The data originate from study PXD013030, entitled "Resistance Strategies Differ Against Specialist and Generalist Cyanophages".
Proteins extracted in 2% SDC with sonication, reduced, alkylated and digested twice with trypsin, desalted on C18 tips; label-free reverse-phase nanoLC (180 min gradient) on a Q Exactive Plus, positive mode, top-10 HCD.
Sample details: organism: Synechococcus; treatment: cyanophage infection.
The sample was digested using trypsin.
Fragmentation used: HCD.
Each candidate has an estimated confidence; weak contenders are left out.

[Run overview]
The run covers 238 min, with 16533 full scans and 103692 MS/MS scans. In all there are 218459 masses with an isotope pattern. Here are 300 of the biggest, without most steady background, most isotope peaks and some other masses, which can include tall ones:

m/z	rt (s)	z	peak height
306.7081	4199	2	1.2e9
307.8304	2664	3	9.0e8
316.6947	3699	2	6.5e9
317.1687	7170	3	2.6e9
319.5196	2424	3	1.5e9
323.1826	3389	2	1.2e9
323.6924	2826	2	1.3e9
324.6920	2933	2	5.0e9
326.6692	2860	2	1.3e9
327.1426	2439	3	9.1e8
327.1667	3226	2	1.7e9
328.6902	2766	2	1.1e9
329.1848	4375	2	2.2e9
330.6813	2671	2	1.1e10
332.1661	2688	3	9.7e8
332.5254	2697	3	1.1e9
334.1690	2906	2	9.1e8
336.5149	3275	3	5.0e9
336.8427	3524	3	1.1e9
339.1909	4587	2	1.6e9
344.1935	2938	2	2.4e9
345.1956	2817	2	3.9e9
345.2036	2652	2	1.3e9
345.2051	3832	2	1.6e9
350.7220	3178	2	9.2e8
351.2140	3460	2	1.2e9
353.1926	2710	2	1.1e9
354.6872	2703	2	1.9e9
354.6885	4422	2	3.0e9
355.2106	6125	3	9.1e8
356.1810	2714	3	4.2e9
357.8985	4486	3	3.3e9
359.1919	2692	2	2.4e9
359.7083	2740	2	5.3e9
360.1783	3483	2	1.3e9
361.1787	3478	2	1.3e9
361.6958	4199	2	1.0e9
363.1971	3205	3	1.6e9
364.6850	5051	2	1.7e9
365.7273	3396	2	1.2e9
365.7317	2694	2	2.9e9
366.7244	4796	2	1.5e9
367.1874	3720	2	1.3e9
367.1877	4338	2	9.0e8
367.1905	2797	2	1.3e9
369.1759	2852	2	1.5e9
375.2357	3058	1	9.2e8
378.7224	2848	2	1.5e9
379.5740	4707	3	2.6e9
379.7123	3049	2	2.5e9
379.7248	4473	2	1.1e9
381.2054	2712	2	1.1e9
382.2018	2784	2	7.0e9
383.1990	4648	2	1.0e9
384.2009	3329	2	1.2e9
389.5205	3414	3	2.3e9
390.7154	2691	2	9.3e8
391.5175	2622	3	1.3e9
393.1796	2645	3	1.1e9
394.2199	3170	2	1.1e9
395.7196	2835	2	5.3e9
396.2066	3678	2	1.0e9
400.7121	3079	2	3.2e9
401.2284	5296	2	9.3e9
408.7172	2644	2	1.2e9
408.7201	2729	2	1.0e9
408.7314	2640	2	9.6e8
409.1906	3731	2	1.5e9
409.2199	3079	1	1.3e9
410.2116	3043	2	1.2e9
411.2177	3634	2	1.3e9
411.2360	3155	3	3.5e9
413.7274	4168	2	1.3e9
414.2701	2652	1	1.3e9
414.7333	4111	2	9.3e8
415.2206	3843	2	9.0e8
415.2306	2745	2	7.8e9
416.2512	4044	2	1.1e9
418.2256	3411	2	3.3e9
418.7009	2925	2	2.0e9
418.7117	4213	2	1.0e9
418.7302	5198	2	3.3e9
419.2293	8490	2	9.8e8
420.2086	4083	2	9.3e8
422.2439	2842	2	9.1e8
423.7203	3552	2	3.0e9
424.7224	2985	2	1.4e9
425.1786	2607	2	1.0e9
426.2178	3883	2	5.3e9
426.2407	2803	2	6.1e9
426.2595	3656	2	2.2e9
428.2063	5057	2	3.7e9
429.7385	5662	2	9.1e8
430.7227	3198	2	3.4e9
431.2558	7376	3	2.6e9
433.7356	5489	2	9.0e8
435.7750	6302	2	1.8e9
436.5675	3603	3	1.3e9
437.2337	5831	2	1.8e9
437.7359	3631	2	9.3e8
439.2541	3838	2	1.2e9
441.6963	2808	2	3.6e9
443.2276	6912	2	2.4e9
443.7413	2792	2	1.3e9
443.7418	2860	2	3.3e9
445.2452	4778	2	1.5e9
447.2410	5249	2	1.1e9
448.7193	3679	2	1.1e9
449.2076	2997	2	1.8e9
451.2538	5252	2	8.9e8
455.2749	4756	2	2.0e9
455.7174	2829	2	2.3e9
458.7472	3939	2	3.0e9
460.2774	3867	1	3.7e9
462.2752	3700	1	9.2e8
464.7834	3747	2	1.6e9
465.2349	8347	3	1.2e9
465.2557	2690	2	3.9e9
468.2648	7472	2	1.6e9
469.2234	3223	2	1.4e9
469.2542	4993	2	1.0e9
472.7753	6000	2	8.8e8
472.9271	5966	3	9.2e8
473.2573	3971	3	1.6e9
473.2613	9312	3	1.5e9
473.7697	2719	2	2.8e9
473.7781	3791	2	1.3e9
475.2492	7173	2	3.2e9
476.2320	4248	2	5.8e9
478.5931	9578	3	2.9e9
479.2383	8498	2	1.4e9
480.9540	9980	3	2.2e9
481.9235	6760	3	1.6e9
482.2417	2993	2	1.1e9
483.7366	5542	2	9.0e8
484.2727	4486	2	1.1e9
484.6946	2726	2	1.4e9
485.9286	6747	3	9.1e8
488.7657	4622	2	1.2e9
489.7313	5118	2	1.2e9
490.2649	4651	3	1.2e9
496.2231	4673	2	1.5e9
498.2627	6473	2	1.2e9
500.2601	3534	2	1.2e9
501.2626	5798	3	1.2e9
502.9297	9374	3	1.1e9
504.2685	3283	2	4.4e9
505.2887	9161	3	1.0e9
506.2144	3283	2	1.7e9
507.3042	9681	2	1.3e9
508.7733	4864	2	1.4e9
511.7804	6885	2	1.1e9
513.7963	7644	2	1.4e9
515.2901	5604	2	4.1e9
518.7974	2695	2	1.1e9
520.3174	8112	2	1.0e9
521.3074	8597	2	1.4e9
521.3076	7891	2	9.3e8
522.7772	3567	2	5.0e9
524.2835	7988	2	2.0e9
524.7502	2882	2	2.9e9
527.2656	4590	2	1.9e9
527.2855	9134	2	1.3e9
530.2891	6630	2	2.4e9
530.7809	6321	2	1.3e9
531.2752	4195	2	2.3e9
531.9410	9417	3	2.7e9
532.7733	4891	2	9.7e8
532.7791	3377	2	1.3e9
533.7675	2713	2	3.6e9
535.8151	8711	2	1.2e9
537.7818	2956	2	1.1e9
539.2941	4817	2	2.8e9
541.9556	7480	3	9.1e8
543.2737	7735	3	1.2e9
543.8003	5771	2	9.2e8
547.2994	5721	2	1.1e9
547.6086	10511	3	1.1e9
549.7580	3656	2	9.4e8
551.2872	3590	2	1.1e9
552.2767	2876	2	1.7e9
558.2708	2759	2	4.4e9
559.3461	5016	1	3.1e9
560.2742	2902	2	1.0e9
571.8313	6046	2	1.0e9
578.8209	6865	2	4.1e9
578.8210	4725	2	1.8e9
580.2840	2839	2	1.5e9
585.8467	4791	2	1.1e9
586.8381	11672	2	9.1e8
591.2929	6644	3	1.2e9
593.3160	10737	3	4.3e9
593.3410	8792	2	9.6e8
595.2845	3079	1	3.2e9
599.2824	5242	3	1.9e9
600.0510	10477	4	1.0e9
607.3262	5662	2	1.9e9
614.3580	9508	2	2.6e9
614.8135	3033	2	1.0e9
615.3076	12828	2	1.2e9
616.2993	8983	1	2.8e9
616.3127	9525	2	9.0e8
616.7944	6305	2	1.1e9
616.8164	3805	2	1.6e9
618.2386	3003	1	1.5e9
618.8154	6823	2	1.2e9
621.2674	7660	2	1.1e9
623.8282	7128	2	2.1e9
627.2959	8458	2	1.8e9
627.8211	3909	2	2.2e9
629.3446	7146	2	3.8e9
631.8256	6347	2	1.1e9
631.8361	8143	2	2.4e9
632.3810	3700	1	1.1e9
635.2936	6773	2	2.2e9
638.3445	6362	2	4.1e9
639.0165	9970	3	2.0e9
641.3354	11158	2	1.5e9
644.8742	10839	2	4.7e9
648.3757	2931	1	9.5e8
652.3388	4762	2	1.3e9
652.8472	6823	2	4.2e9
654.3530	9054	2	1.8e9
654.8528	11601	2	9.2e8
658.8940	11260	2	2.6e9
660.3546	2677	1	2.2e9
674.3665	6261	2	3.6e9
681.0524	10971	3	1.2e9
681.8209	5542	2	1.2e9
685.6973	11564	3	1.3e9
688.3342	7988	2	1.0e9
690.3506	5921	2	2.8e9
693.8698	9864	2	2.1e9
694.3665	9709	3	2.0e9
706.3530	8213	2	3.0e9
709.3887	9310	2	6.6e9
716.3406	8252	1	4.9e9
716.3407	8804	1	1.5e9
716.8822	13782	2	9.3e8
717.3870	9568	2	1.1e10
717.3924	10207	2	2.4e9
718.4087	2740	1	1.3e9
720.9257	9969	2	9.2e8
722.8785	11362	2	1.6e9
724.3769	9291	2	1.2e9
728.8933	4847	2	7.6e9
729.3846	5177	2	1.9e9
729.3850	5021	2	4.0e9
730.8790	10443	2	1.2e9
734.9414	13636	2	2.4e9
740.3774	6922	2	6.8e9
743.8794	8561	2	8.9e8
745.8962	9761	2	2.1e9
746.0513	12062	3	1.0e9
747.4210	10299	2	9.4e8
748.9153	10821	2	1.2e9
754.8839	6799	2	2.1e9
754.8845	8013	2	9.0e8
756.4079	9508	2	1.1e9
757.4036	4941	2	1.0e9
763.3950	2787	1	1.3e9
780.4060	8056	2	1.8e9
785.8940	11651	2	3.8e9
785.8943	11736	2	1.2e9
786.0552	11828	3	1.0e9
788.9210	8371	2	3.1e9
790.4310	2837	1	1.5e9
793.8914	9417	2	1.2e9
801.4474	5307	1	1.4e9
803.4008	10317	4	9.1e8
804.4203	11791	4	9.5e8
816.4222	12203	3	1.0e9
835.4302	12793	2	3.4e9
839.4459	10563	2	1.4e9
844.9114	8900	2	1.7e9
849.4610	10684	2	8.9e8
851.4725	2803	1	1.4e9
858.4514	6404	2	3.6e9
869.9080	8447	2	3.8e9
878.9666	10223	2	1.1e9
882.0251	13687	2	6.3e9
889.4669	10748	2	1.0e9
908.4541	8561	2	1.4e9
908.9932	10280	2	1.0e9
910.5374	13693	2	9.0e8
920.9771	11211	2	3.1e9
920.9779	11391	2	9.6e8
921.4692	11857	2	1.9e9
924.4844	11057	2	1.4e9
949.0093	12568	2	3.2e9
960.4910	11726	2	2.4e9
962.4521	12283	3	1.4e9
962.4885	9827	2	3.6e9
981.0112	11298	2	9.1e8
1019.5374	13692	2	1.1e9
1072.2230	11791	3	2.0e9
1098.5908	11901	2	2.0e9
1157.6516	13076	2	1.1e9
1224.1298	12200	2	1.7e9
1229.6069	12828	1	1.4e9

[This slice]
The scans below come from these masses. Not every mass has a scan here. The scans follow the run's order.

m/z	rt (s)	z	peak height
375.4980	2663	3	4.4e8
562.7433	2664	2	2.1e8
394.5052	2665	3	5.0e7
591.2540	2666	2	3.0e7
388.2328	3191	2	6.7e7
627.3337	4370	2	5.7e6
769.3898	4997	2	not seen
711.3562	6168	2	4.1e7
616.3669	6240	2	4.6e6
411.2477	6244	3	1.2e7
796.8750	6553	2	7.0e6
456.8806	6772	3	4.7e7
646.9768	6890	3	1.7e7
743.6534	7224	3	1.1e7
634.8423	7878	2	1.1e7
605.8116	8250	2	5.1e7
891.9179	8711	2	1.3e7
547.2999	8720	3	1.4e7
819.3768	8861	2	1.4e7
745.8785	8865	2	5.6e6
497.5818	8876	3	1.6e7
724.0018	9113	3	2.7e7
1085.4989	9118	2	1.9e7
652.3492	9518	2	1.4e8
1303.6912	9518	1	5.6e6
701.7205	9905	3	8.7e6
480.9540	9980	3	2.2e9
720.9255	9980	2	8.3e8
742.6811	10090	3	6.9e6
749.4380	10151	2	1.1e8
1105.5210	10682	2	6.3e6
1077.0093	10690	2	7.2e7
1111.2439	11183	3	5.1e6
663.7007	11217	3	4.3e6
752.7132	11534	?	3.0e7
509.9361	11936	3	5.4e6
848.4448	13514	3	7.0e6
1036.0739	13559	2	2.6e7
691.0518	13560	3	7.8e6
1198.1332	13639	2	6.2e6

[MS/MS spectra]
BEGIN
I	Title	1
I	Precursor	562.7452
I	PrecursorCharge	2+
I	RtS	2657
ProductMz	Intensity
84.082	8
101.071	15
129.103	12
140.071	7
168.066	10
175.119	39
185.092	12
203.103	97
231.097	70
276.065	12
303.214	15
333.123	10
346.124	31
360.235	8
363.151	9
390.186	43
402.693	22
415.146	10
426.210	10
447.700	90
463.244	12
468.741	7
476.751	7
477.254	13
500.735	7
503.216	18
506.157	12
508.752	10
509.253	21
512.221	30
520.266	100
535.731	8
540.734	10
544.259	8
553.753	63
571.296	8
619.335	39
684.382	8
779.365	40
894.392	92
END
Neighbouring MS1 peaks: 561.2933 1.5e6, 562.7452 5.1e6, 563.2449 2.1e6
Match: TEDC[Carbamidomethyl]VGC[Carbamidomethyl]KR (99%)
Fragment assignments:
175.12	y1
303.21	y2
463.24	y3
520.27	y4
619.34	y5
779.37	y6
390.19	y6²⁺
894.39	y7
447.70	y7²⁺
512.22	y8²⁺
231.10	b2
346.12	b3
506.16	b4
503.22	y8-H2O²⁺
203.10	a2
276.07	int(DC[Carbamidomethyl])
84.08	K-NH3 immonium

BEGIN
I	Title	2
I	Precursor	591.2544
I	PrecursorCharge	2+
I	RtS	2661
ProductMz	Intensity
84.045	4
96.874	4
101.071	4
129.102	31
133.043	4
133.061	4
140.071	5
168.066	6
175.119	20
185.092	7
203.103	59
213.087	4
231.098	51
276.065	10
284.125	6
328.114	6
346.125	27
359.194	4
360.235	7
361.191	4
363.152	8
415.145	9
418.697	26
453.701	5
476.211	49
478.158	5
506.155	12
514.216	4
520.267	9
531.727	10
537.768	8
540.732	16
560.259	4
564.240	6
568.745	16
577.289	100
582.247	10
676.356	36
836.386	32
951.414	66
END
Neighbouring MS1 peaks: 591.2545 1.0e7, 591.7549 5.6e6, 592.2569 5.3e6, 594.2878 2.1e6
Relative to scan 1, this peptide measures about 57.02 Da heavier. Recurring here: that scan's b2, b3, b4 and y1. Shifted by that mass: that scan's y2 to 360.24, y3 to 520.27, y4 to 577.29, y5 to 676.36, y6 to 836.39.
Match: TEDC[Carbamidomethyl]VGC[Carbamidomethyl]K[Carbamidomethyl]R (90%)
Fragment assignments:
175.12	y1
360.24	y2
520.27	y3
577.29	y4
676.36	y5
836.39	y6
418.70	y6²⁺
951.41	y7
476.21	y7²⁺
540.73	y8²⁺
231.10	b2
346.13	b3
506.16	b4
560.26	y4-NH3
531.73	y8-H2O²⁺
213.09	b2-H2O
328.11	b3-H2O
203.10	a2
478.16	a4
582.25	p-H2O²⁺
276.07	int(DC[Carbamidomethyl])
84.05	E-H2O immonium
133.04	C(cam) immonium

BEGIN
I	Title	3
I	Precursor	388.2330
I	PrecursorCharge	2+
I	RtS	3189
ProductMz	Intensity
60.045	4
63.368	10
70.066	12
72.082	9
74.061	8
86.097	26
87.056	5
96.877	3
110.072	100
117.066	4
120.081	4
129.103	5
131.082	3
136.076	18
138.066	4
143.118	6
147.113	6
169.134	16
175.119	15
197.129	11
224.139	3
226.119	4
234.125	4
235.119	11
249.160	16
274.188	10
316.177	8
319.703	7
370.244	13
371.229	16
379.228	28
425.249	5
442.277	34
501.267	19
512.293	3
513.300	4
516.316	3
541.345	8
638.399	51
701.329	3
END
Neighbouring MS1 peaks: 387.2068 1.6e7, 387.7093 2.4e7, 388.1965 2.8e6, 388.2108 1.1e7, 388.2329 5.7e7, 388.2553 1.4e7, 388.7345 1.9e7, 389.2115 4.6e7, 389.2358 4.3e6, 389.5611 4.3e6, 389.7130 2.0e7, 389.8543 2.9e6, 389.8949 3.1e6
Match: HPVPGIR (95%)
Fragment assignments:
175.12	y1
442.28	y4
541.35	y5
638.40	y6
319.70	y6²⁺
235.12	b2
425.25	y4-NH3
316.18	b3-H2O
379.23	p-H2O²⁺
169.13	int(PV-CO)
197.13	int(PV)
70.07	P immonium
72.08	V immonium
86.10	L/I immonium
110.07	H immonium

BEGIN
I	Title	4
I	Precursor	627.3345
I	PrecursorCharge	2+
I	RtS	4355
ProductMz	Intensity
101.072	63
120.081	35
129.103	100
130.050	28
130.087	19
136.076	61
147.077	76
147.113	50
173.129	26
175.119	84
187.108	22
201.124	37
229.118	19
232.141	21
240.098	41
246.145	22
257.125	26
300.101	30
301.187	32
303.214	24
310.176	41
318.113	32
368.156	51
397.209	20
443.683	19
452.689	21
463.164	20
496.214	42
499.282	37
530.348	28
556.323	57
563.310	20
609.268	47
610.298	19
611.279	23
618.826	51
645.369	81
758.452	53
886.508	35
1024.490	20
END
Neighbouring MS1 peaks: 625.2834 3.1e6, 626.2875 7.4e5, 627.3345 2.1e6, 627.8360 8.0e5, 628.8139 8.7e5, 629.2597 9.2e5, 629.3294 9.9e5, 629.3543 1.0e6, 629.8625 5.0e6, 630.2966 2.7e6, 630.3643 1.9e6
Match: [Gln->pyro-Glu]-QQQQIDQVKR (99%)
Fragment assignments:
175.12	y1
303.21	y2
645.37	y5
758.45	y6
886.51	y7
240.10	b2
368.16	b3
496.21	b4
563.31	y9-NH3²⁺
618.83	p-NH3²⁺
101.07	Q immonium

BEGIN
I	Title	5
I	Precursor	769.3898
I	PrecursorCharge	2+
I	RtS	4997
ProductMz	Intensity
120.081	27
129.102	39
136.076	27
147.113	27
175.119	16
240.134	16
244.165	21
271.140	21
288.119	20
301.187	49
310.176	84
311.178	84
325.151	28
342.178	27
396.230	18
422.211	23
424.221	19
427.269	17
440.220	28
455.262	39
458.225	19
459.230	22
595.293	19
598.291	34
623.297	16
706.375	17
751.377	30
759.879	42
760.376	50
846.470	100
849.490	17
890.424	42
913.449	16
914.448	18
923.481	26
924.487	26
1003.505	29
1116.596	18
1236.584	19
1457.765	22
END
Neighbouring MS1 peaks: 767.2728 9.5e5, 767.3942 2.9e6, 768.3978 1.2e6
Match: QFAYLASQHGQASK at M+2 (35%)
Fragment assignments:
147.11	y1
913.45	y9
595.29	y11²⁺
129.10	y1-H2O
759.88	p-NH3²⁺
120.08	F immonium
136.08	Y immonium
760.38	p-NH3²⁺ iso1
914.45	y9 iso1

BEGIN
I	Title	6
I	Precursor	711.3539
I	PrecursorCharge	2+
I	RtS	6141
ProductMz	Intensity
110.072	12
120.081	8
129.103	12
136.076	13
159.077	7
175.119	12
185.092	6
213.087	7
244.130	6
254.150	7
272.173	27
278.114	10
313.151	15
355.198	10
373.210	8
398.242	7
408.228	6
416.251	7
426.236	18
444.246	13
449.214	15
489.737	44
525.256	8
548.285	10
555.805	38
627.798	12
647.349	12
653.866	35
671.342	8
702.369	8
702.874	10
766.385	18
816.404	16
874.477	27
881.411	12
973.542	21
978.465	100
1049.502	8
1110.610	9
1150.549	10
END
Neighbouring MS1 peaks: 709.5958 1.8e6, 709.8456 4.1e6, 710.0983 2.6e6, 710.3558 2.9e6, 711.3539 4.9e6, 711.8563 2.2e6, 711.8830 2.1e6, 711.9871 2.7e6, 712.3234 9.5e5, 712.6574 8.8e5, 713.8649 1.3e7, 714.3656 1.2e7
Match: DRDRAASFGAEAR (25%) or YNLSGDGWQRPK at M+1 (10%)
More than one peptide fits the precursor and some of the fragments.
Fragment assignments, taking the likeliest candidate:
175.12	y1
1150.55	y11
525.26	b4-H2O
120.08	F immonium

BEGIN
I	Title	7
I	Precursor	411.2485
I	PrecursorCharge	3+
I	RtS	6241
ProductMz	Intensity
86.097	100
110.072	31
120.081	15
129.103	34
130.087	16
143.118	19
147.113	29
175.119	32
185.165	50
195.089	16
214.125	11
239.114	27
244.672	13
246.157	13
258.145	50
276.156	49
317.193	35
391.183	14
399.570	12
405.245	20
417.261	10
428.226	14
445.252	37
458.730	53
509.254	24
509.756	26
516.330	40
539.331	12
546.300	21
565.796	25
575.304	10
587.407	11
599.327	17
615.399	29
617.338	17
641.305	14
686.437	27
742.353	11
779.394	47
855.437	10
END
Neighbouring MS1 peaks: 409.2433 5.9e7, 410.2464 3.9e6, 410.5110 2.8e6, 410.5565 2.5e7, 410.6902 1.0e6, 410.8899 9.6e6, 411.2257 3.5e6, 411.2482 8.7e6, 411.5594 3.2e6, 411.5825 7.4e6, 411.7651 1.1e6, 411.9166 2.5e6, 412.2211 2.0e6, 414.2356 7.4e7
Match: FRIVVATQAAR (99%)
Fragment assignments:
175.12	y1
246.16	y2
317.19	y3
445.25	y4
546.30	y5
617.34	y6
417.26	b3
516.33	b4
615.40	b5
686.44	b6
428.23	y4-NH3
599.33	y6-H2O
587.41	a5
405.25	p-H2O³⁺
86.10	L/I immonium
120.08	F immonium

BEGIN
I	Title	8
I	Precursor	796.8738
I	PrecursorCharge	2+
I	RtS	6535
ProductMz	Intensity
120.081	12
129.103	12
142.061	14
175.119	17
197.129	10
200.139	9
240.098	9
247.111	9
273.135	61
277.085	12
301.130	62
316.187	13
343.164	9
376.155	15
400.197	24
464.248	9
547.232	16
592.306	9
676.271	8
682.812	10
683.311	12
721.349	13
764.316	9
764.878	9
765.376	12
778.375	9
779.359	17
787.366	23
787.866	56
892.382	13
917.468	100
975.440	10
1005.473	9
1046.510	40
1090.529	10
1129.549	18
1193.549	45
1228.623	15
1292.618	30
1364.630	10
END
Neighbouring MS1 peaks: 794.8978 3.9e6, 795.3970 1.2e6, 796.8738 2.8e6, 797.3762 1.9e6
Match: [Carbamidomethyl]-GWVM[Oxidation]EPVEQTTSR (70%)
Fragment assignments:
175.12	y1
464.25	y4
592.31	y5
721.35	y6
917.47	y8
1046.51	y9
1193.55	y10
1292.62	y11
301.13	b2
400.20	b3
547.23	b4
676.27	b5
1129.55	y10-CH4SO
1228.62	y11-CH4SO
273.14	a2
764.88	p-CH4SO²⁺
787.87	p-H2O²⁺
197.13	int(PV)
247.11	int(VM[Oxidation])
277.09	int(M[Oxidation]E)
376.16	int(VM[Oxidation]E)
765.38	p-CH4SO²⁺ iso1

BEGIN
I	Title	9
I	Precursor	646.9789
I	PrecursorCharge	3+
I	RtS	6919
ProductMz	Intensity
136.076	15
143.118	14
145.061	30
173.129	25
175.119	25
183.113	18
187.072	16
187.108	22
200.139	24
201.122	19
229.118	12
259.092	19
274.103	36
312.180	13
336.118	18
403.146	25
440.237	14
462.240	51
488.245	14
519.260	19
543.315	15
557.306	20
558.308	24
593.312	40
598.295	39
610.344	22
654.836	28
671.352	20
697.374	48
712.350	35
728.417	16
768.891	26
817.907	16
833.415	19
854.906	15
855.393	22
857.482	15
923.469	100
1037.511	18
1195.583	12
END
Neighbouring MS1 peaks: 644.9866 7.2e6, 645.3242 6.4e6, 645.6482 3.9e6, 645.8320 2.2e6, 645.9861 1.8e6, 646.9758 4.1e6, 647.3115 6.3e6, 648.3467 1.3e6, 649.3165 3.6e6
Match: SGEELDLGTNPESGIQHR (99%)
Fragment assignments:
175.12	y1
312.18	y2
440.24	y3
610.34	y5
697.37	y6
923.47	y8
462.24	y8²⁺
1037.51	y9
519.26	y9²⁺
1195.58	y11
598.30	y11²⁺
654.84	y12²⁺
712.35	y13²⁺
768.89	y14²⁺
833.42	y15²⁺
145.06	b2
274.10	b3
403.15	b4
593.31	y5-NH3
187.07	int(GE)
201.12	int(LD-CO)
229.12	int(LD)
259.09	int(EE)

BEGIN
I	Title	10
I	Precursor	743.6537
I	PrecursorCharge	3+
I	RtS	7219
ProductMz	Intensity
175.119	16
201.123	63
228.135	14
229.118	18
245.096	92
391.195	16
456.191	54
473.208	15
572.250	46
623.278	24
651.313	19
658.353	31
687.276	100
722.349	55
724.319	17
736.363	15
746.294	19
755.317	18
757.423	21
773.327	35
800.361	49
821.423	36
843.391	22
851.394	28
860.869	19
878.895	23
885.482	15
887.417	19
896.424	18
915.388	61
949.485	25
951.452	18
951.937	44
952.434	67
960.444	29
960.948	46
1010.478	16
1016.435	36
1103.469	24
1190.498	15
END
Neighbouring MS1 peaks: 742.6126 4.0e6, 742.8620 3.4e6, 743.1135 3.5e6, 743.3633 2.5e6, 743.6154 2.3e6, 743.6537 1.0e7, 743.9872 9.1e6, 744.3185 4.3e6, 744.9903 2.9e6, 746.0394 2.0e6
Match: DLPM[Oxidation]PNPGGGSSSTDIDYM[Oxidation]SR (99%)
Fragment assignments:
175.12	y1
572.25	y4
687.28	y5
800.36	y6
915.39	y7
1016.44	y8
1103.47	y9
1190.50	y10
773.33	y15²⁺
229.12	b2
473.21	b4
623.28	y5-CH4SO
736.36	y6-CH4SO
851.39	y7-CH4SO
952.43	y8-CH4SO
201.12	a2
245.10	int(PM[Oxidation])
456.19	int(PM[Oxidation]PN)
Probably co-isolated: QQLINTHQTHGTDTGSAEVQVAM[Oxidation]LSER [z=4] - y3 391.20, y5 651.31, y6 722.35, y7 821.42

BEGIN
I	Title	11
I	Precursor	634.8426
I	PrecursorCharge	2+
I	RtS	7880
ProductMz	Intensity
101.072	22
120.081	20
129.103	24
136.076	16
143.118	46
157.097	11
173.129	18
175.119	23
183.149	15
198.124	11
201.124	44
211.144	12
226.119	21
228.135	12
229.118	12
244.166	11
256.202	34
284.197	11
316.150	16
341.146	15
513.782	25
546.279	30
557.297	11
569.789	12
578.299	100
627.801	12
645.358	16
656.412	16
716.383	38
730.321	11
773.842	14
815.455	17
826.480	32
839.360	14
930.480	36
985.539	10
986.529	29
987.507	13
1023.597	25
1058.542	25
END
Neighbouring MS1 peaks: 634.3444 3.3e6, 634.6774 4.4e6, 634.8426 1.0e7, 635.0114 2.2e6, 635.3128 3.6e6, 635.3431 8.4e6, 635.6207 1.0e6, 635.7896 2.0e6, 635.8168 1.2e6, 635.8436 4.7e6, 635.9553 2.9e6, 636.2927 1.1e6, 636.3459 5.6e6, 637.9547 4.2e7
Match: LPQDVAVGWQR (99%)
Fragment assignments:
175.12	y1
546.28	y4
716.38	y6
815.46	y7
930.48	y8
1058.54	y9
578.30	y10²⁺
211.14	b2
569.79	y10-NH3²⁺
183.15	a2
228.14	int(AVG)
341.15	int(PQD)
101.07	Q immonium

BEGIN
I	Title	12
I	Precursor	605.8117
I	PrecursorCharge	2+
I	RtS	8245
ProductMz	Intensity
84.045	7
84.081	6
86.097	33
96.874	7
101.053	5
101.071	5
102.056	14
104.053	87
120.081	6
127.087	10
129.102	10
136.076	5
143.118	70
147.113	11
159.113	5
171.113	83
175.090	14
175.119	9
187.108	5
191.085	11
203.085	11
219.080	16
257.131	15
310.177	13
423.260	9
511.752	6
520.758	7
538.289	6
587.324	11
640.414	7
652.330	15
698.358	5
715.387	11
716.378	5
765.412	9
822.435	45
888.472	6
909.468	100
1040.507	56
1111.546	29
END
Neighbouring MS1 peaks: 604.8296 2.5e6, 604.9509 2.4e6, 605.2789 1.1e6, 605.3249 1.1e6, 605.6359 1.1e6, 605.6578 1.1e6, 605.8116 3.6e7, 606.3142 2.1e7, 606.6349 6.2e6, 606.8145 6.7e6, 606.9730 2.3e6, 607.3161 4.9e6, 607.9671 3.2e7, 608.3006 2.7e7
Match: VAMSGLNDLYK (99%)
Fragment assignments:
147.11	y1
310.18	y2
423.26	y3
538.29	y4
652.33	y5
765.41	y6
822.44	y7
909.47	y8
1040.51	y9
520.76	y9²⁺
1111.55	y10
171.11	b2
129.10	y1-H2O
511.75	y9-H2O²⁺
143.12	a2
175.09	int(AM-CO)
191.09	int(MS-CO)
203.09	int(AM)
219.08	int(MS)
84.08	K-NH3 immonium
86.10	L/I immonium
104.05	M immonium
136.08	Y immonium

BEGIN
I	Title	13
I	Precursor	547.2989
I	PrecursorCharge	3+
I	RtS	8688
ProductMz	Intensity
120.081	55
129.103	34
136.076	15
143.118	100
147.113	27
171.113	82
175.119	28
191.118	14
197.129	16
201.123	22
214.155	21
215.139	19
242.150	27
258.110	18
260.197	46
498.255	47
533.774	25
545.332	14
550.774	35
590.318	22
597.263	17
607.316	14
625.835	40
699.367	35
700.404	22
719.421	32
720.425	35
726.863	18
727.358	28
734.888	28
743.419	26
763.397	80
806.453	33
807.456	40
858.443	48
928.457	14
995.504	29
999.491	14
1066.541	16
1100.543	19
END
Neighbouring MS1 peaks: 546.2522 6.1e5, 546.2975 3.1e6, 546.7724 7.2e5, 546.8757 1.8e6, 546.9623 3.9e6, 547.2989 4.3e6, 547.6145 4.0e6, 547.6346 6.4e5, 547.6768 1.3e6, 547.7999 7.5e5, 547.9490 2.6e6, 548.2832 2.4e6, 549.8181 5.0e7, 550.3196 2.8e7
Match: LGAFALAHN[Deamidated]GNLVNAR at M+1 (40%)
Fragment assignments:
175.12	y1
743.42	y7
858.44	y8
995.50	y9
498.26	y9²⁺
1066.54	y10
533.77	y10²⁺
590.32	y11²⁺
625.84	y12²⁺
699.37	y13²⁺
734.89	y14²⁺
763.40	y15²⁺
171.11	b2
242.15	b3
143.12	a2
214.16	a3
120.08	F immonium

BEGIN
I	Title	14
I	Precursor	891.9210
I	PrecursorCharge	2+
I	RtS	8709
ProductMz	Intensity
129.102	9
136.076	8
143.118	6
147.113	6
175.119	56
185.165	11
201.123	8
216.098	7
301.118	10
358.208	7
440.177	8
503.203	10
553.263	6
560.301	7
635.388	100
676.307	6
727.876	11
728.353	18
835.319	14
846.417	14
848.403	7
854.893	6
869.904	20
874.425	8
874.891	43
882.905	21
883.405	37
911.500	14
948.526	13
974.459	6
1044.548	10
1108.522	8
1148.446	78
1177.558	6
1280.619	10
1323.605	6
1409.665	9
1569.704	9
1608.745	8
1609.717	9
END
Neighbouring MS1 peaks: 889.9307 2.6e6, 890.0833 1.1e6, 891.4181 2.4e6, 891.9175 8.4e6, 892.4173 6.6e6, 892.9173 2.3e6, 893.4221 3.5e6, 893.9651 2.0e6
Match: [Carbamidomethyl]-RC[Carbamidomethyl]ETAC[Carbamidomethyl]PTDFLSIR (40%)
Fragment assignments:
175.12	y1
635.39	y5
1409.67	y12
1569.70	y13
503.20	b3
835.32	b6
1148.45	b9
358.21	y3-NH3
882.91	p-H2O²⁺
883.41	p-NH3²⁺
201.12	int(LS)

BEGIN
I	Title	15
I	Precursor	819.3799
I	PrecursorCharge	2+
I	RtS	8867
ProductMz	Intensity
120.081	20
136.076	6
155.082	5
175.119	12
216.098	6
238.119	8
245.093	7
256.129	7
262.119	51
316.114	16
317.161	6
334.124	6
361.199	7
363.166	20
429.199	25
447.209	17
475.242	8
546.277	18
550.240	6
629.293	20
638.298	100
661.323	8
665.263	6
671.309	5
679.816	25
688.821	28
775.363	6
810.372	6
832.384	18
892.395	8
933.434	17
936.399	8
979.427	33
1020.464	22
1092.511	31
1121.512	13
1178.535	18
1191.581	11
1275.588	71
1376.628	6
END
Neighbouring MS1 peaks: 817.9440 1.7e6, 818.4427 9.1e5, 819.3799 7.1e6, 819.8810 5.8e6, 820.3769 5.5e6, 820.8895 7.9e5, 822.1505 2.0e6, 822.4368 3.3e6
Match: FNTPGTSTGNWNWR (99%)
Fragment assignments:
175.12	y1
361.20	y2
475.24	y3
661.32	y4
775.36	y5
832.38	y6
933.43	y7
1020.46	y8
1121.51	y9
1178.54	y10
1275.59	y11
638.30	y11²⁺
1376.63	y12
688.82	y12²⁺
262.12	b2
363.17	b3
629.29	y11-H2O²⁺
679.82	y12-H2O²⁺
245.09	b2-NH3
810.37	p-H2O²⁺
155.08	int(PG)
216.10	int(NT)
238.12	int(TPG-H2O)
256.13	int(TPG)
120.08	F immonium

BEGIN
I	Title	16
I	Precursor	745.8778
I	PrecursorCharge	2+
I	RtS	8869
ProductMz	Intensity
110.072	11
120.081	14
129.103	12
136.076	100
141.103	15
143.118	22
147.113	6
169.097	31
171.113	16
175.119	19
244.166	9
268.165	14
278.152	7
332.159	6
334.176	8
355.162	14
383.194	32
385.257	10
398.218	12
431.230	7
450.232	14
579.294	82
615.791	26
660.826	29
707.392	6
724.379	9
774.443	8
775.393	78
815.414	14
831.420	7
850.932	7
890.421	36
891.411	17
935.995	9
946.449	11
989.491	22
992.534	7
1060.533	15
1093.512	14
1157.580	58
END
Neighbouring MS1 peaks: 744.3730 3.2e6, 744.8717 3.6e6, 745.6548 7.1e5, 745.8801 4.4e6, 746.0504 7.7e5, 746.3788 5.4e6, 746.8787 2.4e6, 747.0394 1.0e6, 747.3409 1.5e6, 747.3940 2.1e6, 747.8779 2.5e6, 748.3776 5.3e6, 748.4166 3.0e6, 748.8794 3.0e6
Match: LFHFDETTDLPR (90%)
Fragment assignments:
175.12	y1
385.26	y3
831.42	y7
946.45	y8
1093.51	y9
615.79	y10²⁺
398.22	b3
110.07	H immonium
120.08	F immonium

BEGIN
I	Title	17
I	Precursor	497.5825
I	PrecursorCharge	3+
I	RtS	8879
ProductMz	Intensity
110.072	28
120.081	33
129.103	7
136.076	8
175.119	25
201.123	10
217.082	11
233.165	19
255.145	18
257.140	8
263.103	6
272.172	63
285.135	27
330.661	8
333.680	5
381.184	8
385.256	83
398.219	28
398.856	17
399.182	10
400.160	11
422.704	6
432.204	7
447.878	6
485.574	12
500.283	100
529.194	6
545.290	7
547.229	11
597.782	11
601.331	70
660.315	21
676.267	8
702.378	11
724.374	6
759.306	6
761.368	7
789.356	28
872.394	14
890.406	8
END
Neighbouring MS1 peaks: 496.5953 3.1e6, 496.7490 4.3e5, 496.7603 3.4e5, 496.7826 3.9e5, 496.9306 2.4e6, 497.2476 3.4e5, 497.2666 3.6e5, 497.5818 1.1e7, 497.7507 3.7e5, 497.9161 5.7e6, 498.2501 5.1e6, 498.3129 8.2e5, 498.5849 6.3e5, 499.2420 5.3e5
Same neutral mass as scan 16, in a different charge state and at about the same time. Shared peaks include scan 16's b3, y1 and y3.
Match: LFHFDETTDLPR (99%)
Fragment assignments:
175.12	y1
272.17	y2
385.26	y3
500.28	y4
601.33	y5
702.38	y6
398.22	b3
545.29	b4
660.32	b5
330.66	b5²⁺
789.36	b6
890.41	b7
255.15	y2-NH3
872.39	b7-H2O
233.17	a2
217.08	int(TD)
257.14	int(FH-CO)
263.10	int(FD)
285.14	int(FH)
400.16	int(HFD)
432.20	int(FHF)
547.23	int(FHFD)
110.07	H immonium
120.08	F immonium

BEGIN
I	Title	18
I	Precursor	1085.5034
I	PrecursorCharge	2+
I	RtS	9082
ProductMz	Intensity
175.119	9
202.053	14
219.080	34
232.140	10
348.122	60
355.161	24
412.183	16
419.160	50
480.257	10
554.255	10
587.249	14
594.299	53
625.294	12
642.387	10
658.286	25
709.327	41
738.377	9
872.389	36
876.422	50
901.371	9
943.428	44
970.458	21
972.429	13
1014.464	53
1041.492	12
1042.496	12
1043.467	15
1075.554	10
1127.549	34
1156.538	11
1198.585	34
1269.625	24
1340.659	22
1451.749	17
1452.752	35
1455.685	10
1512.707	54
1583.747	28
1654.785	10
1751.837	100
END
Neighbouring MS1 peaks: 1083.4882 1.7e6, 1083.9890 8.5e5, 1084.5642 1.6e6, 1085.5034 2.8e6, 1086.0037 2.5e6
Match: AM[Oxidation]EAPAAGDAAALAAYN[Deamidated]NTFGR (95%)
Fragment assignments:
175.12	y1
232.14	y2
480.26	y4
594.30	y5
709.33	y6
872.39	y7
943.43	y8
1014.46	y9
1127.55	y10
1198.59	y11
1269.63	y12
1340.66	y13
1455.69	y14
1512.71	y15
1583.75	y16
1654.79	y17
1751.84	y18
876.42	y18²⁺
219.08	b2
348.12	b3
419.16	b4
587.25	b6
658.29	b7
901.37	b10
1156.54	b13
355.16	b4-CH4SO
412.18	int(PAAGD)

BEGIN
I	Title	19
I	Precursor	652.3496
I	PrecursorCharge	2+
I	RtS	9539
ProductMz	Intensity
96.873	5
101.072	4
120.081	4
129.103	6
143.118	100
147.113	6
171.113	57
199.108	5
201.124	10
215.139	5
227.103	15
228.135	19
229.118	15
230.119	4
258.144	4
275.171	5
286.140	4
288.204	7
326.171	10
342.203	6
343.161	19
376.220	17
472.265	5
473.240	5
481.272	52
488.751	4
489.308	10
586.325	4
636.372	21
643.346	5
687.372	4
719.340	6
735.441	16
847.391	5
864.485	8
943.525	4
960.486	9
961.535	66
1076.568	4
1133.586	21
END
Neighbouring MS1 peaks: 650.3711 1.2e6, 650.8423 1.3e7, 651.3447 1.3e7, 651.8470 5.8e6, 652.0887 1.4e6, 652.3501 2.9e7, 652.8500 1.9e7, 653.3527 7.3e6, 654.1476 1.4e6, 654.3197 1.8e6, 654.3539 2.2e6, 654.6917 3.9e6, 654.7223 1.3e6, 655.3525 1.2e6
Match: GLGDPEVFLTQK (99%)
Fragment assignments:
147.11	y1
275.17	y2
376.22	y3
489.31	y4
636.37	y5
735.44	y6
864.49	y7
961.54	y8
481.27	y8²⁺
1076.57	y9
1133.59	y10
171.11	b2
228.14	b3
343.16	b4
129.10	y1-H2O
258.14	y2-NH3
943.53	y8-H2O
472.27	y8-H2O²⁺
143.12	a2
643.35	p-H2O²⁺
199.11	int(PE-CO)
201.12	int(EV-CO)
215.14	int(LT)
227.10	int(PE)
229.12	int(EV)
286.14	int(LGD)
326.17	int(PEV)
473.24	int(PEVF)
586.33	int(PEVFL)
687.37	int(PEVFLT)
101.07	Q immonium
120.08	F immonium

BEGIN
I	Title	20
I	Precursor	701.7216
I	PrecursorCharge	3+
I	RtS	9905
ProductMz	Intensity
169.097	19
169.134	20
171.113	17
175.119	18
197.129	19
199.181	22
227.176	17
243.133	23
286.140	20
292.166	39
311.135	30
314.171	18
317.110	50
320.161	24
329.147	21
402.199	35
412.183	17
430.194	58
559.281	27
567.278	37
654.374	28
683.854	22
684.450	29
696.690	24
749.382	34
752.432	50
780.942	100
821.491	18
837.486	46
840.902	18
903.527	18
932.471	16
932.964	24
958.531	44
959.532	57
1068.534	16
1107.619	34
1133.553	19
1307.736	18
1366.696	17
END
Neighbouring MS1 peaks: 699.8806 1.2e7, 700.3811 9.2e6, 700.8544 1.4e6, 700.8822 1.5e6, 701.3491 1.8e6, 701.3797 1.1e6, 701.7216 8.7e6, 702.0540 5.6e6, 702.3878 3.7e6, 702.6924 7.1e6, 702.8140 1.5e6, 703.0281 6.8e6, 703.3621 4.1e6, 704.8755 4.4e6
Match: DSGGLIGPVSLSQAHPVLVEK (90%)
Fragment assignments:
821.49	y7
1107.62	y10
1307.74	y12
654.37	y12²⁺
752.43	y14²⁺
780.94	y15²⁺
837.49	y16²⁺
317.11	b4
430.19	b5
412.18	b5-H2O
402.20	a5

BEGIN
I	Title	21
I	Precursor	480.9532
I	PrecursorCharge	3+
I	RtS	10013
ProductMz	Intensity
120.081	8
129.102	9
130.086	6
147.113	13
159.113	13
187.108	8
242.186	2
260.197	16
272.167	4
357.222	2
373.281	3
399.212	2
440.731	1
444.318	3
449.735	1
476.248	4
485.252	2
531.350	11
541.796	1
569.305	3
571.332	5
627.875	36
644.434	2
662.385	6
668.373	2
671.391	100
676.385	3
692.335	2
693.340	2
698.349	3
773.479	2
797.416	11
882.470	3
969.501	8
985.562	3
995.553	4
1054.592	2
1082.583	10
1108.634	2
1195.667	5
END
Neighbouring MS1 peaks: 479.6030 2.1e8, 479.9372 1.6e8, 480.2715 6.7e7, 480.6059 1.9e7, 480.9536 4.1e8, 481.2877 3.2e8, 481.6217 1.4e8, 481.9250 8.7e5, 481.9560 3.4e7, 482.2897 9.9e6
Match: VSIRPDEISAILK (99%)
Fragment assignments:
147.11	y1
260.20	y2
373.28	y3
444.32	y4
531.35	y5
644.43	y6
773.48	y7
985.56	y9
571.33	y10²⁺
627.88	y11²⁺
671.39	y12²⁺
187.11	b2
668.37	b6
797.42	b7
399.21	b7²⁺
129.10	y1-H2O
130.09	y1-NH3
242.19	y2-H2O
662.39	y12-H2O²⁺
159.11	a2
357.22	int(SIR)

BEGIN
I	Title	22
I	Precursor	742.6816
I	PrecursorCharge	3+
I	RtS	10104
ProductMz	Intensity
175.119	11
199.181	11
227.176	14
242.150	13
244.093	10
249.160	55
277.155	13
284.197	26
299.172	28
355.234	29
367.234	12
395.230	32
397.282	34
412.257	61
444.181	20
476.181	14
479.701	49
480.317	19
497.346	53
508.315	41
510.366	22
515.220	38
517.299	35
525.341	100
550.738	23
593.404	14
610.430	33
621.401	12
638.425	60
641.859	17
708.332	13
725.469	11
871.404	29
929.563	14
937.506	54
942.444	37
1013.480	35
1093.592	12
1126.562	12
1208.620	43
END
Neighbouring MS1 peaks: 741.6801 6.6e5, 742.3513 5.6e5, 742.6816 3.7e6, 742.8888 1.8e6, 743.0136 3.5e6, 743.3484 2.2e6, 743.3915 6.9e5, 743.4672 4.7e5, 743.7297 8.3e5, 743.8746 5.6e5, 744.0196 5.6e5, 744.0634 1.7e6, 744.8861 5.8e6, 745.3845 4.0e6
Match: AM[Oxidation]E[Carbamidomethyl]APAAGDAAALAAYNNTFGR (20%) or [Carbamidomethyl]-AM[Oxidation]EAPAAGDAAALAAYNNTFGR (20%)
Same sequence; the site is what is uncertain.
Fragment assignments, taking the likeliest candidate:
175.12	y1
708.33	y6
871.40	y7
942.44	y8
1013.48	y9
1126.56	y10
476.18	b4

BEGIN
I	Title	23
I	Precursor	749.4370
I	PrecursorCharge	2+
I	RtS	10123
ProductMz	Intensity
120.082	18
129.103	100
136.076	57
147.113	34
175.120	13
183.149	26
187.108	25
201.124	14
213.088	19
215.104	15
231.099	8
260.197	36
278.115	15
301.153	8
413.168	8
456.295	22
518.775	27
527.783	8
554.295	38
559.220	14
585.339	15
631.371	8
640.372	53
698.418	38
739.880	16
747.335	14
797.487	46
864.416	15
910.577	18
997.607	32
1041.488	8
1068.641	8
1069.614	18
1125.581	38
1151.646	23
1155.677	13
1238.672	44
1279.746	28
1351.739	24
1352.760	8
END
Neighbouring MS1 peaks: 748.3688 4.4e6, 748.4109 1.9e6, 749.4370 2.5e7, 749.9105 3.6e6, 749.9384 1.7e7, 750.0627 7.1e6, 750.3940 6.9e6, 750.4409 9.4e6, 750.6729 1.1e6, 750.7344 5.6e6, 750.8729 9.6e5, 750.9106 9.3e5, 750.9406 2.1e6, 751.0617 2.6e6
Match: VSIRPD[Carbamidomethyl]EISAILK (35%) or VSIRPDE[Carbamidomethyl]ISAILK (35%)
Same sequence; the site is what is uncertain.
Fragment assignments, taking the likeliest candidate:
147.11	y1
260.20	y2
187.11	b2
456.30	b4
527.78	b9²⁺
1125.58	b10
1238.67	b11
1351.74	b12
129.10	y1-H2O
518.78	b9-H2O²⁺
554.30	b10-H2O²⁺

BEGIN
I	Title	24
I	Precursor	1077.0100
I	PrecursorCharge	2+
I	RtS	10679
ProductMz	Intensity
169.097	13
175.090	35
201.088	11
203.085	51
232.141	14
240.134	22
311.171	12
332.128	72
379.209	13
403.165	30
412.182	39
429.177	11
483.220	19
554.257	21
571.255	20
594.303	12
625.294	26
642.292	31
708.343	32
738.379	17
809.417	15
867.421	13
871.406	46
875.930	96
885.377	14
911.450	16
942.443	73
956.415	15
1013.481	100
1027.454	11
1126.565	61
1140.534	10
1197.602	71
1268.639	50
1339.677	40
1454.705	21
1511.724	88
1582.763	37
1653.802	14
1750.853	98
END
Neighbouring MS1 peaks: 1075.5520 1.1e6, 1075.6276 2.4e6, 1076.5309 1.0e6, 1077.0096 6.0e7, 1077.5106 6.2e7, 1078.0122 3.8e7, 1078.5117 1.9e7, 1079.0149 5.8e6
Match: AMEAPAAGDAAALAAYNNTFGR (99%)
Fragment assignments:
232.14	y2
379.21	y3
594.30	y5
708.34	y6
871.41	y7
942.44	y8
1013.48	y9
1126.57	y10
1197.60	y11
1268.64	y12
1339.68	y13
1454.71	y14
1511.72	y15
1582.76	y16
1653.80	y17
1750.85	y18
875.93	y18²⁺
911.45	y19²⁺
203.09	b2
332.13	b3
403.17	b4
571.26	b6
642.29	b7
885.38	b10
956.42	b11
1027.45	b12
1140.53	b13
867.42	y18-NH3²⁺
175.09	a2
169.10	int(AP)
201.09	int(EA)
240.13	int(APA)
311.17	int(APAA)
412.18	int(PAAGD)
429.18	int(MEAP)
483.22	int(PAAGDA)

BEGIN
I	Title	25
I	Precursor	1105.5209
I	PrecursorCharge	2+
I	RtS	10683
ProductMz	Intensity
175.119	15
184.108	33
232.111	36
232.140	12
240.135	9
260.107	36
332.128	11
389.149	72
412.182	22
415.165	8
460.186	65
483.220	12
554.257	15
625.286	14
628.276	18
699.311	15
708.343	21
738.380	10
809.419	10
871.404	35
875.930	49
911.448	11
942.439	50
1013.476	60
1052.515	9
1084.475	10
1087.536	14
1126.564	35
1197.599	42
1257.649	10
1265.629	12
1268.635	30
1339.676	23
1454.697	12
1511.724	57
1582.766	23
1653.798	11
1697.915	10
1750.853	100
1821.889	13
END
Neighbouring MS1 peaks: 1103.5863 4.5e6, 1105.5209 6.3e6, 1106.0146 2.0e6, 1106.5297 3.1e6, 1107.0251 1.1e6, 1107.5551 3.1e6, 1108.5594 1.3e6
Relative to scan 24, this peptide measures about 57.02 Da heavier. The peaks in common include that scan's y13, y14, y15, y16, y17, y18, y18²⁺ and y19²⁺. Moved by the same mass: that scan's b2 to 260.11, b3 to 389.15, b4 to 460.19, b6 to 628.28, b7 to 699.31.
Match: [Carbamidomethyl]-AMEAPAAGDAAALAAYNNTFGR (70%)
Fragment assignments:
175.12	y1
232.14	y2
708.34	y6
871.40	y7
942.44	y8
1013.48	y9
1126.56	y10
1197.60	y11
1268.64	y12
1339.68	y13
1454.70	y14
1511.72	y15
1582.77	y16
1653.80	y17
1750.85	y18
875.93	y18²⁺
1821.89	y19
911.45	y19²⁺
260.11	b2
389.15	b3
460.19	b4
628.28	b6
699.31	b7
1084.48	b12
232.11	a2
240.14	int(APA)
332.13	int(MEA)
412.18	int(PAAGD)
483.22	int(PAAGDA)

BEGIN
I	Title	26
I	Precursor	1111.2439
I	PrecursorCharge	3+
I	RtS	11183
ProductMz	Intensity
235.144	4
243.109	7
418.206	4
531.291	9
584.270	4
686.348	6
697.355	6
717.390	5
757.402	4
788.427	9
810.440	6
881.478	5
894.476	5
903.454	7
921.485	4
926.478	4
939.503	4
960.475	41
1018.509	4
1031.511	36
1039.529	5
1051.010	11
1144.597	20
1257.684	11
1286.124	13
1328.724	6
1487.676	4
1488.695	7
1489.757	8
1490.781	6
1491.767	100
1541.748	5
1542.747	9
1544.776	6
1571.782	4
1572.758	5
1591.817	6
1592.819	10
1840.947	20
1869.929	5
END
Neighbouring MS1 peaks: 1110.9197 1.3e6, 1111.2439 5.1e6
Match: unknown

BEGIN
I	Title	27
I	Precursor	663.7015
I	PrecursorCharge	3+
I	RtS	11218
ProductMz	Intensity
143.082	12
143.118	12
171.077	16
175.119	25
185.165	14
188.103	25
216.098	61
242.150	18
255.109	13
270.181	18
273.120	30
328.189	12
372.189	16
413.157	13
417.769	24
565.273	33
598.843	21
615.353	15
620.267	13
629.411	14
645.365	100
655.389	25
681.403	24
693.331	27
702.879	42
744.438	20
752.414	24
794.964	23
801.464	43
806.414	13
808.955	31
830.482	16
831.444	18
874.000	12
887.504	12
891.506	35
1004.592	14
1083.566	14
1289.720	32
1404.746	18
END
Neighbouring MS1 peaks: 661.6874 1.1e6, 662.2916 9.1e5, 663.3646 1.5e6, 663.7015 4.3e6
Match: NTGVLVDPSTLFDVQVKR at M+1 (99%)
Fragment assignments:
175.12	y1
629.41	y5
744.44	y6
891.51	y7
1004.59	y8
1289.72	y11
645.37	y11²⁺
1404.75	y12
702.88	y12²⁺
752.41	y13²⁺
808.96	y14²⁺
216.10	b2
273.12	b3
372.19	b4
255.11	b3-H2O
188.10	a2
270.18	int(GVL)
328.19	int(LVD)

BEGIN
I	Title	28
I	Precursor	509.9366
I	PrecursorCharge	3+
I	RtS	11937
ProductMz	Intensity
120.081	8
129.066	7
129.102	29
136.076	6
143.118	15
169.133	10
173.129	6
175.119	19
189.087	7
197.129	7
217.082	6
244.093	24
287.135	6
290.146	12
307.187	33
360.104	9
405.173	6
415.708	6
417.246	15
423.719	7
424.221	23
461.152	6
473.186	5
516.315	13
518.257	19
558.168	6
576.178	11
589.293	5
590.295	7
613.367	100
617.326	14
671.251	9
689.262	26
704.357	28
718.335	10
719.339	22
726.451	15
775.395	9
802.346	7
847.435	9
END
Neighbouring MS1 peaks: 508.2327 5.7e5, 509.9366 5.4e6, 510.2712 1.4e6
Match: DTDEDLILPVLER (99%)
Fragment assignments:
175.12	y1
417.25	y3
516.32	y4
613.37	y5
307.19	y5²⁺
726.45	y6
217.08	b2
461.15	b4
576.18	b5
689.26	b6
802.35	b7
287.14	y2-NH3
558.17	b5-H2O
671.25	b6-H2O
189.09	a2
169.13	int(PV-CO)
197.13	int(PV)
360.10	int(DED)
473.19	int(DEDL)

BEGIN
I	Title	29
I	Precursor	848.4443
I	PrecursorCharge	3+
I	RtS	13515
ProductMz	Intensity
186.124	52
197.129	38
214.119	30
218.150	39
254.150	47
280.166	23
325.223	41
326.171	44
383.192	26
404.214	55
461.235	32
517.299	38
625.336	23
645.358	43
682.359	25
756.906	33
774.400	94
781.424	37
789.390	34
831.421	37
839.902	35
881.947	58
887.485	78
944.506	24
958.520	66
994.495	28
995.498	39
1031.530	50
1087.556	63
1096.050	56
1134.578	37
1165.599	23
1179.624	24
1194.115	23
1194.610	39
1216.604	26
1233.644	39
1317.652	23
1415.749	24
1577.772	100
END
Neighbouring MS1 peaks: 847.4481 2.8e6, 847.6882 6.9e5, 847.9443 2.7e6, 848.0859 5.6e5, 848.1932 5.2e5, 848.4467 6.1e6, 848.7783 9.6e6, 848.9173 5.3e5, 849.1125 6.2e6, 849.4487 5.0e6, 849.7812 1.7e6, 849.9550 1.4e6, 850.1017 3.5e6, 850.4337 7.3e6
Match: VGPVEWLK[Carbamidomethyl]PYTEEALEQLGEAK (90%)
Fragment assignments:
218.15	y2
404.21	y4
517.30	y5
645.36	y6
774.40	y7
887.49	y8
958.52	y9
1087.56	y10
1216.60	y11
1317.65	y12
1577.77	y14
789.39	y14²⁺
881.95	y15²⁺
1031.53	y17²⁺
1096.05	y18²⁺
1194.12	y20²⁺
254.15	b3
781.42	b7
197.13	int(PV)
326.17	int(PVE)
383.19	int(GPVE)
625.34	int(PVEWL)
1194.61	y20²⁺ iso1

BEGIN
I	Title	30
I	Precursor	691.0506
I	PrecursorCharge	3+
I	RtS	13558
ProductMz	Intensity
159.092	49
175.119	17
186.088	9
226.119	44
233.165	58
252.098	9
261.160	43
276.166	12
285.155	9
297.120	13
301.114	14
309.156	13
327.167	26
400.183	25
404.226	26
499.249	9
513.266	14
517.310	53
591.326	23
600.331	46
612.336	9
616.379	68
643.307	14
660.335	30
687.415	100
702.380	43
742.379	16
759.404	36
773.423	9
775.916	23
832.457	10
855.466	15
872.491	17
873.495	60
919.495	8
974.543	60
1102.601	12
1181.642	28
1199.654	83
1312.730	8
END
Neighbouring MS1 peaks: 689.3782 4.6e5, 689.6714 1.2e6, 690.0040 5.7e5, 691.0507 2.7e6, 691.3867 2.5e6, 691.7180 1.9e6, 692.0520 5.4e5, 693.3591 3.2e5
Match: FLVDANVLPQTWAVLQTR (99%)
Fragment assignments:
175.12	y1
276.17	y2
404.23	y3
517.31	y4
616.38	y5
687.42	y6
873.50	y7
974.54	y8
1102.60	y9
1199.65	y10
600.33	y10²⁺
1312.73	y11
261.16	b2
660.34	b6
759.40	b7
872.49	b8
591.33	y10-H2O²⁺
643.31	b6-NH3
742.38	b7-NH3
855.47	b8-NH3
233.17	a2
186.09	int(AN)
226.12	int(PQ)
285.16	int(ANV)
301.11	int(DAN)
309.16	int(PQT-H2O)
327.17	int(PQT)
400.18	int(VDAN)
159.09	W immonium

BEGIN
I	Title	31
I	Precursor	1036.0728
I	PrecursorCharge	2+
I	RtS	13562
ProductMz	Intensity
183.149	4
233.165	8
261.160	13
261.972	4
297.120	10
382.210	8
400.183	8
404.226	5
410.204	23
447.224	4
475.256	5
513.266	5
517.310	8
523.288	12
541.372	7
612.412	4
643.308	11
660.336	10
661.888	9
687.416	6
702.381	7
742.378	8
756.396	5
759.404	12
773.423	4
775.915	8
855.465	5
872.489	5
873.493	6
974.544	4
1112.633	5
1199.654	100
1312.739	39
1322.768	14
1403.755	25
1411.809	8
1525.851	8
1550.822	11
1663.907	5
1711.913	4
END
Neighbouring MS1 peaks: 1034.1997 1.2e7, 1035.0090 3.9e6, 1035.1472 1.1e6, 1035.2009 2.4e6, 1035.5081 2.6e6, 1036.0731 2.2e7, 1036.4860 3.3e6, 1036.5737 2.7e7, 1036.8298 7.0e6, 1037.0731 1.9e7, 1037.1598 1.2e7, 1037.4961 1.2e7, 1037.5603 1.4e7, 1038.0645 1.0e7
Same neutral mass as scan 30, in a different charge state and at about the same time. Shared peaks include that scan's b8, y3, y4, y6, y7, y8, y10 and y11.
Match: FLVDANVLPQTWAVLQTR (99%)
Fragment assignments:
404.23	y3
517.31	y4
687.42	y6
873.49	y7
974.54	y8
1199.65	y10
1312.74	y11
1411.81	y12
1525.85	y13
1711.91	y15
261.16	b2
475.26	b4
660.34	b6
759.40	b7
872.49	b8
643.31	b6-NH3
742.38	b7-NH3
855.47	b8-NH3
233.17	a2
400.18	int(VDAN)

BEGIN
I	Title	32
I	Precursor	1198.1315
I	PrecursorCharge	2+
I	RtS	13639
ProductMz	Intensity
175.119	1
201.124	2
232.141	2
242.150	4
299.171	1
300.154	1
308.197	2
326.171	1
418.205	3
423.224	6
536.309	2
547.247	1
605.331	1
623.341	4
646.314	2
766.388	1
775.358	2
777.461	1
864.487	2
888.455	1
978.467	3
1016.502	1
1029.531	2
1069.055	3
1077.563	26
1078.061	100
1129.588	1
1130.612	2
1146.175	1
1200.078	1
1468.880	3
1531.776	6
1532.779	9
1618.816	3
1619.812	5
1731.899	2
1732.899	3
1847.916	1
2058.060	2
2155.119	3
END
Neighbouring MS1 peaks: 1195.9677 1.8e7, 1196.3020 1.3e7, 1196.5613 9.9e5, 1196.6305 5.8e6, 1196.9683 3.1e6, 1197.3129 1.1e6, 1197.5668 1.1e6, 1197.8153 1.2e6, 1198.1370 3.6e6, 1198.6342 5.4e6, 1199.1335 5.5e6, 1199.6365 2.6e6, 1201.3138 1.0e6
Match: LQPPLDLSPFSALQLEVEGEGR (99%)
Fragment assignments:
175.12	y1
232.14	y2
418.21	y4
547.25	y5
646.31	y6
775.36	y7
1016.50	y9
1129.59	y10
1531.78	y14
766.39	y14²⁺
1618.82	y15
1731.90	y16
1077.56	y20²⁺
242.15	b2
777.46	b7
864.49	b8
1069.06	y20-NH3²⁺
1732.90	b16-NH3
308.20	int(PPL)
326.17	int(PLD)
423.22	int(PPLD)
536.31	int(PPLDL)
623.34	int(PPLDLS)
1532.78	y14 iso1
1619.81	y15 iso1

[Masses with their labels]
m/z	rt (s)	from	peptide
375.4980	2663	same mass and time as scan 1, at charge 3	TEDC[Carbamidomethyl]VGC[Carbamidomethyl]KR
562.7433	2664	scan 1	TEDC[Carbamidomethyl]VGC[Carbamidomethyl]KR
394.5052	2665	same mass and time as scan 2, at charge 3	TEDC[Carbamidomethyl]VGC[Carbamidomethyl]K[Carbamidomethyl]R
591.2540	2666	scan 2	TEDC[Carbamidomethyl]VGC[Carbamidomethyl]K[Carbamidomethyl]R
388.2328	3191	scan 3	HPVPGIR
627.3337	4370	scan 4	[Gln->pyro-Glu]-QQQQIDQVKR
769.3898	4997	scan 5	QFAYLASQHGQASK at M+2 (only a guess)
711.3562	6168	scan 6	DRDRAASFGAEAR (only a guess)
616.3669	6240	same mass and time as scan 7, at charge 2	FRIVVATQAAR
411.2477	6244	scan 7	FRIVVATQAAR
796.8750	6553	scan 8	[Carbamidomethyl]-GWVM[Oxidation]EPVEQTTSR (uncertain)
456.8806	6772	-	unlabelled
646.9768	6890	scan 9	SGEELDLGTNPESGIQHR
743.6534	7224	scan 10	DLPM[Oxidation]PNPGGGSSSTDIDYM[Oxidation]SR
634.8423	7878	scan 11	LPQDVAVGWQR
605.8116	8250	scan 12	VAMSGLNDLYK
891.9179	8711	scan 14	[Carbamidomethyl]-RC[Carbamidomethyl]ETAC[Carbamidomethyl]PTDFLSIR (only a guess)
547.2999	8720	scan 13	LGAFALAHN[Deamidated]GNLVNAR at M+1 (only a guess)
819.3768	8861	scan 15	FNTPGTSTGNWNWR
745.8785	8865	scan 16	LFHFDETTDLPR
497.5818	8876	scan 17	LFHFDETTDLPR
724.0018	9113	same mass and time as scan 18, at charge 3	AM[Oxidation]EAPAAGDAAALAAYN[Deamidated]NTFGR
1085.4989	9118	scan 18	AM[Oxidation]EAPAAGDAAALAAYN[Deamidated]NTFGR
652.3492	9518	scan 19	GLGDPEVFLTQK
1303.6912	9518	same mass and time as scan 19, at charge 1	GLGDPEVFLTQK
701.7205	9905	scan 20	DSGGLIGPVSLSQAHPVLVEK
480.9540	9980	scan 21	VSIRPDEISAILK
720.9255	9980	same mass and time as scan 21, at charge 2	VSIRPDEISAILK
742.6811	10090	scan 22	AM[Oxidation]E[Carbamidomethyl]APAAGDAAALAAYNNTFGR (only a guess)
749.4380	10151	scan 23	VSIRPD[Carbamidomethyl]EISAILK (only a guess)
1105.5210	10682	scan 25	[Carbamidomethyl]-AMEAPAAGDAAALAAYNNTFGR (uncertain)
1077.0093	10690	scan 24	AMEAPAAGDAAALAAYNNTFGR
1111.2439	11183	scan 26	unlabelled
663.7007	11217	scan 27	NTGVLVDPSTLFDVQVKR at M+1
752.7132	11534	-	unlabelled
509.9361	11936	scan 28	DTDEDLILPVLER
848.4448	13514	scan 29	VGPVEWLK[Carbamidomethyl]PYTEEALEQLGEAK
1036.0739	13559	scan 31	FLVDANVLPQTWAVLQTR
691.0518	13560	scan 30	FLVDANVLPQTWAVLQTR
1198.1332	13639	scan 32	LQPPLDLSPFSALQLEVEGEGR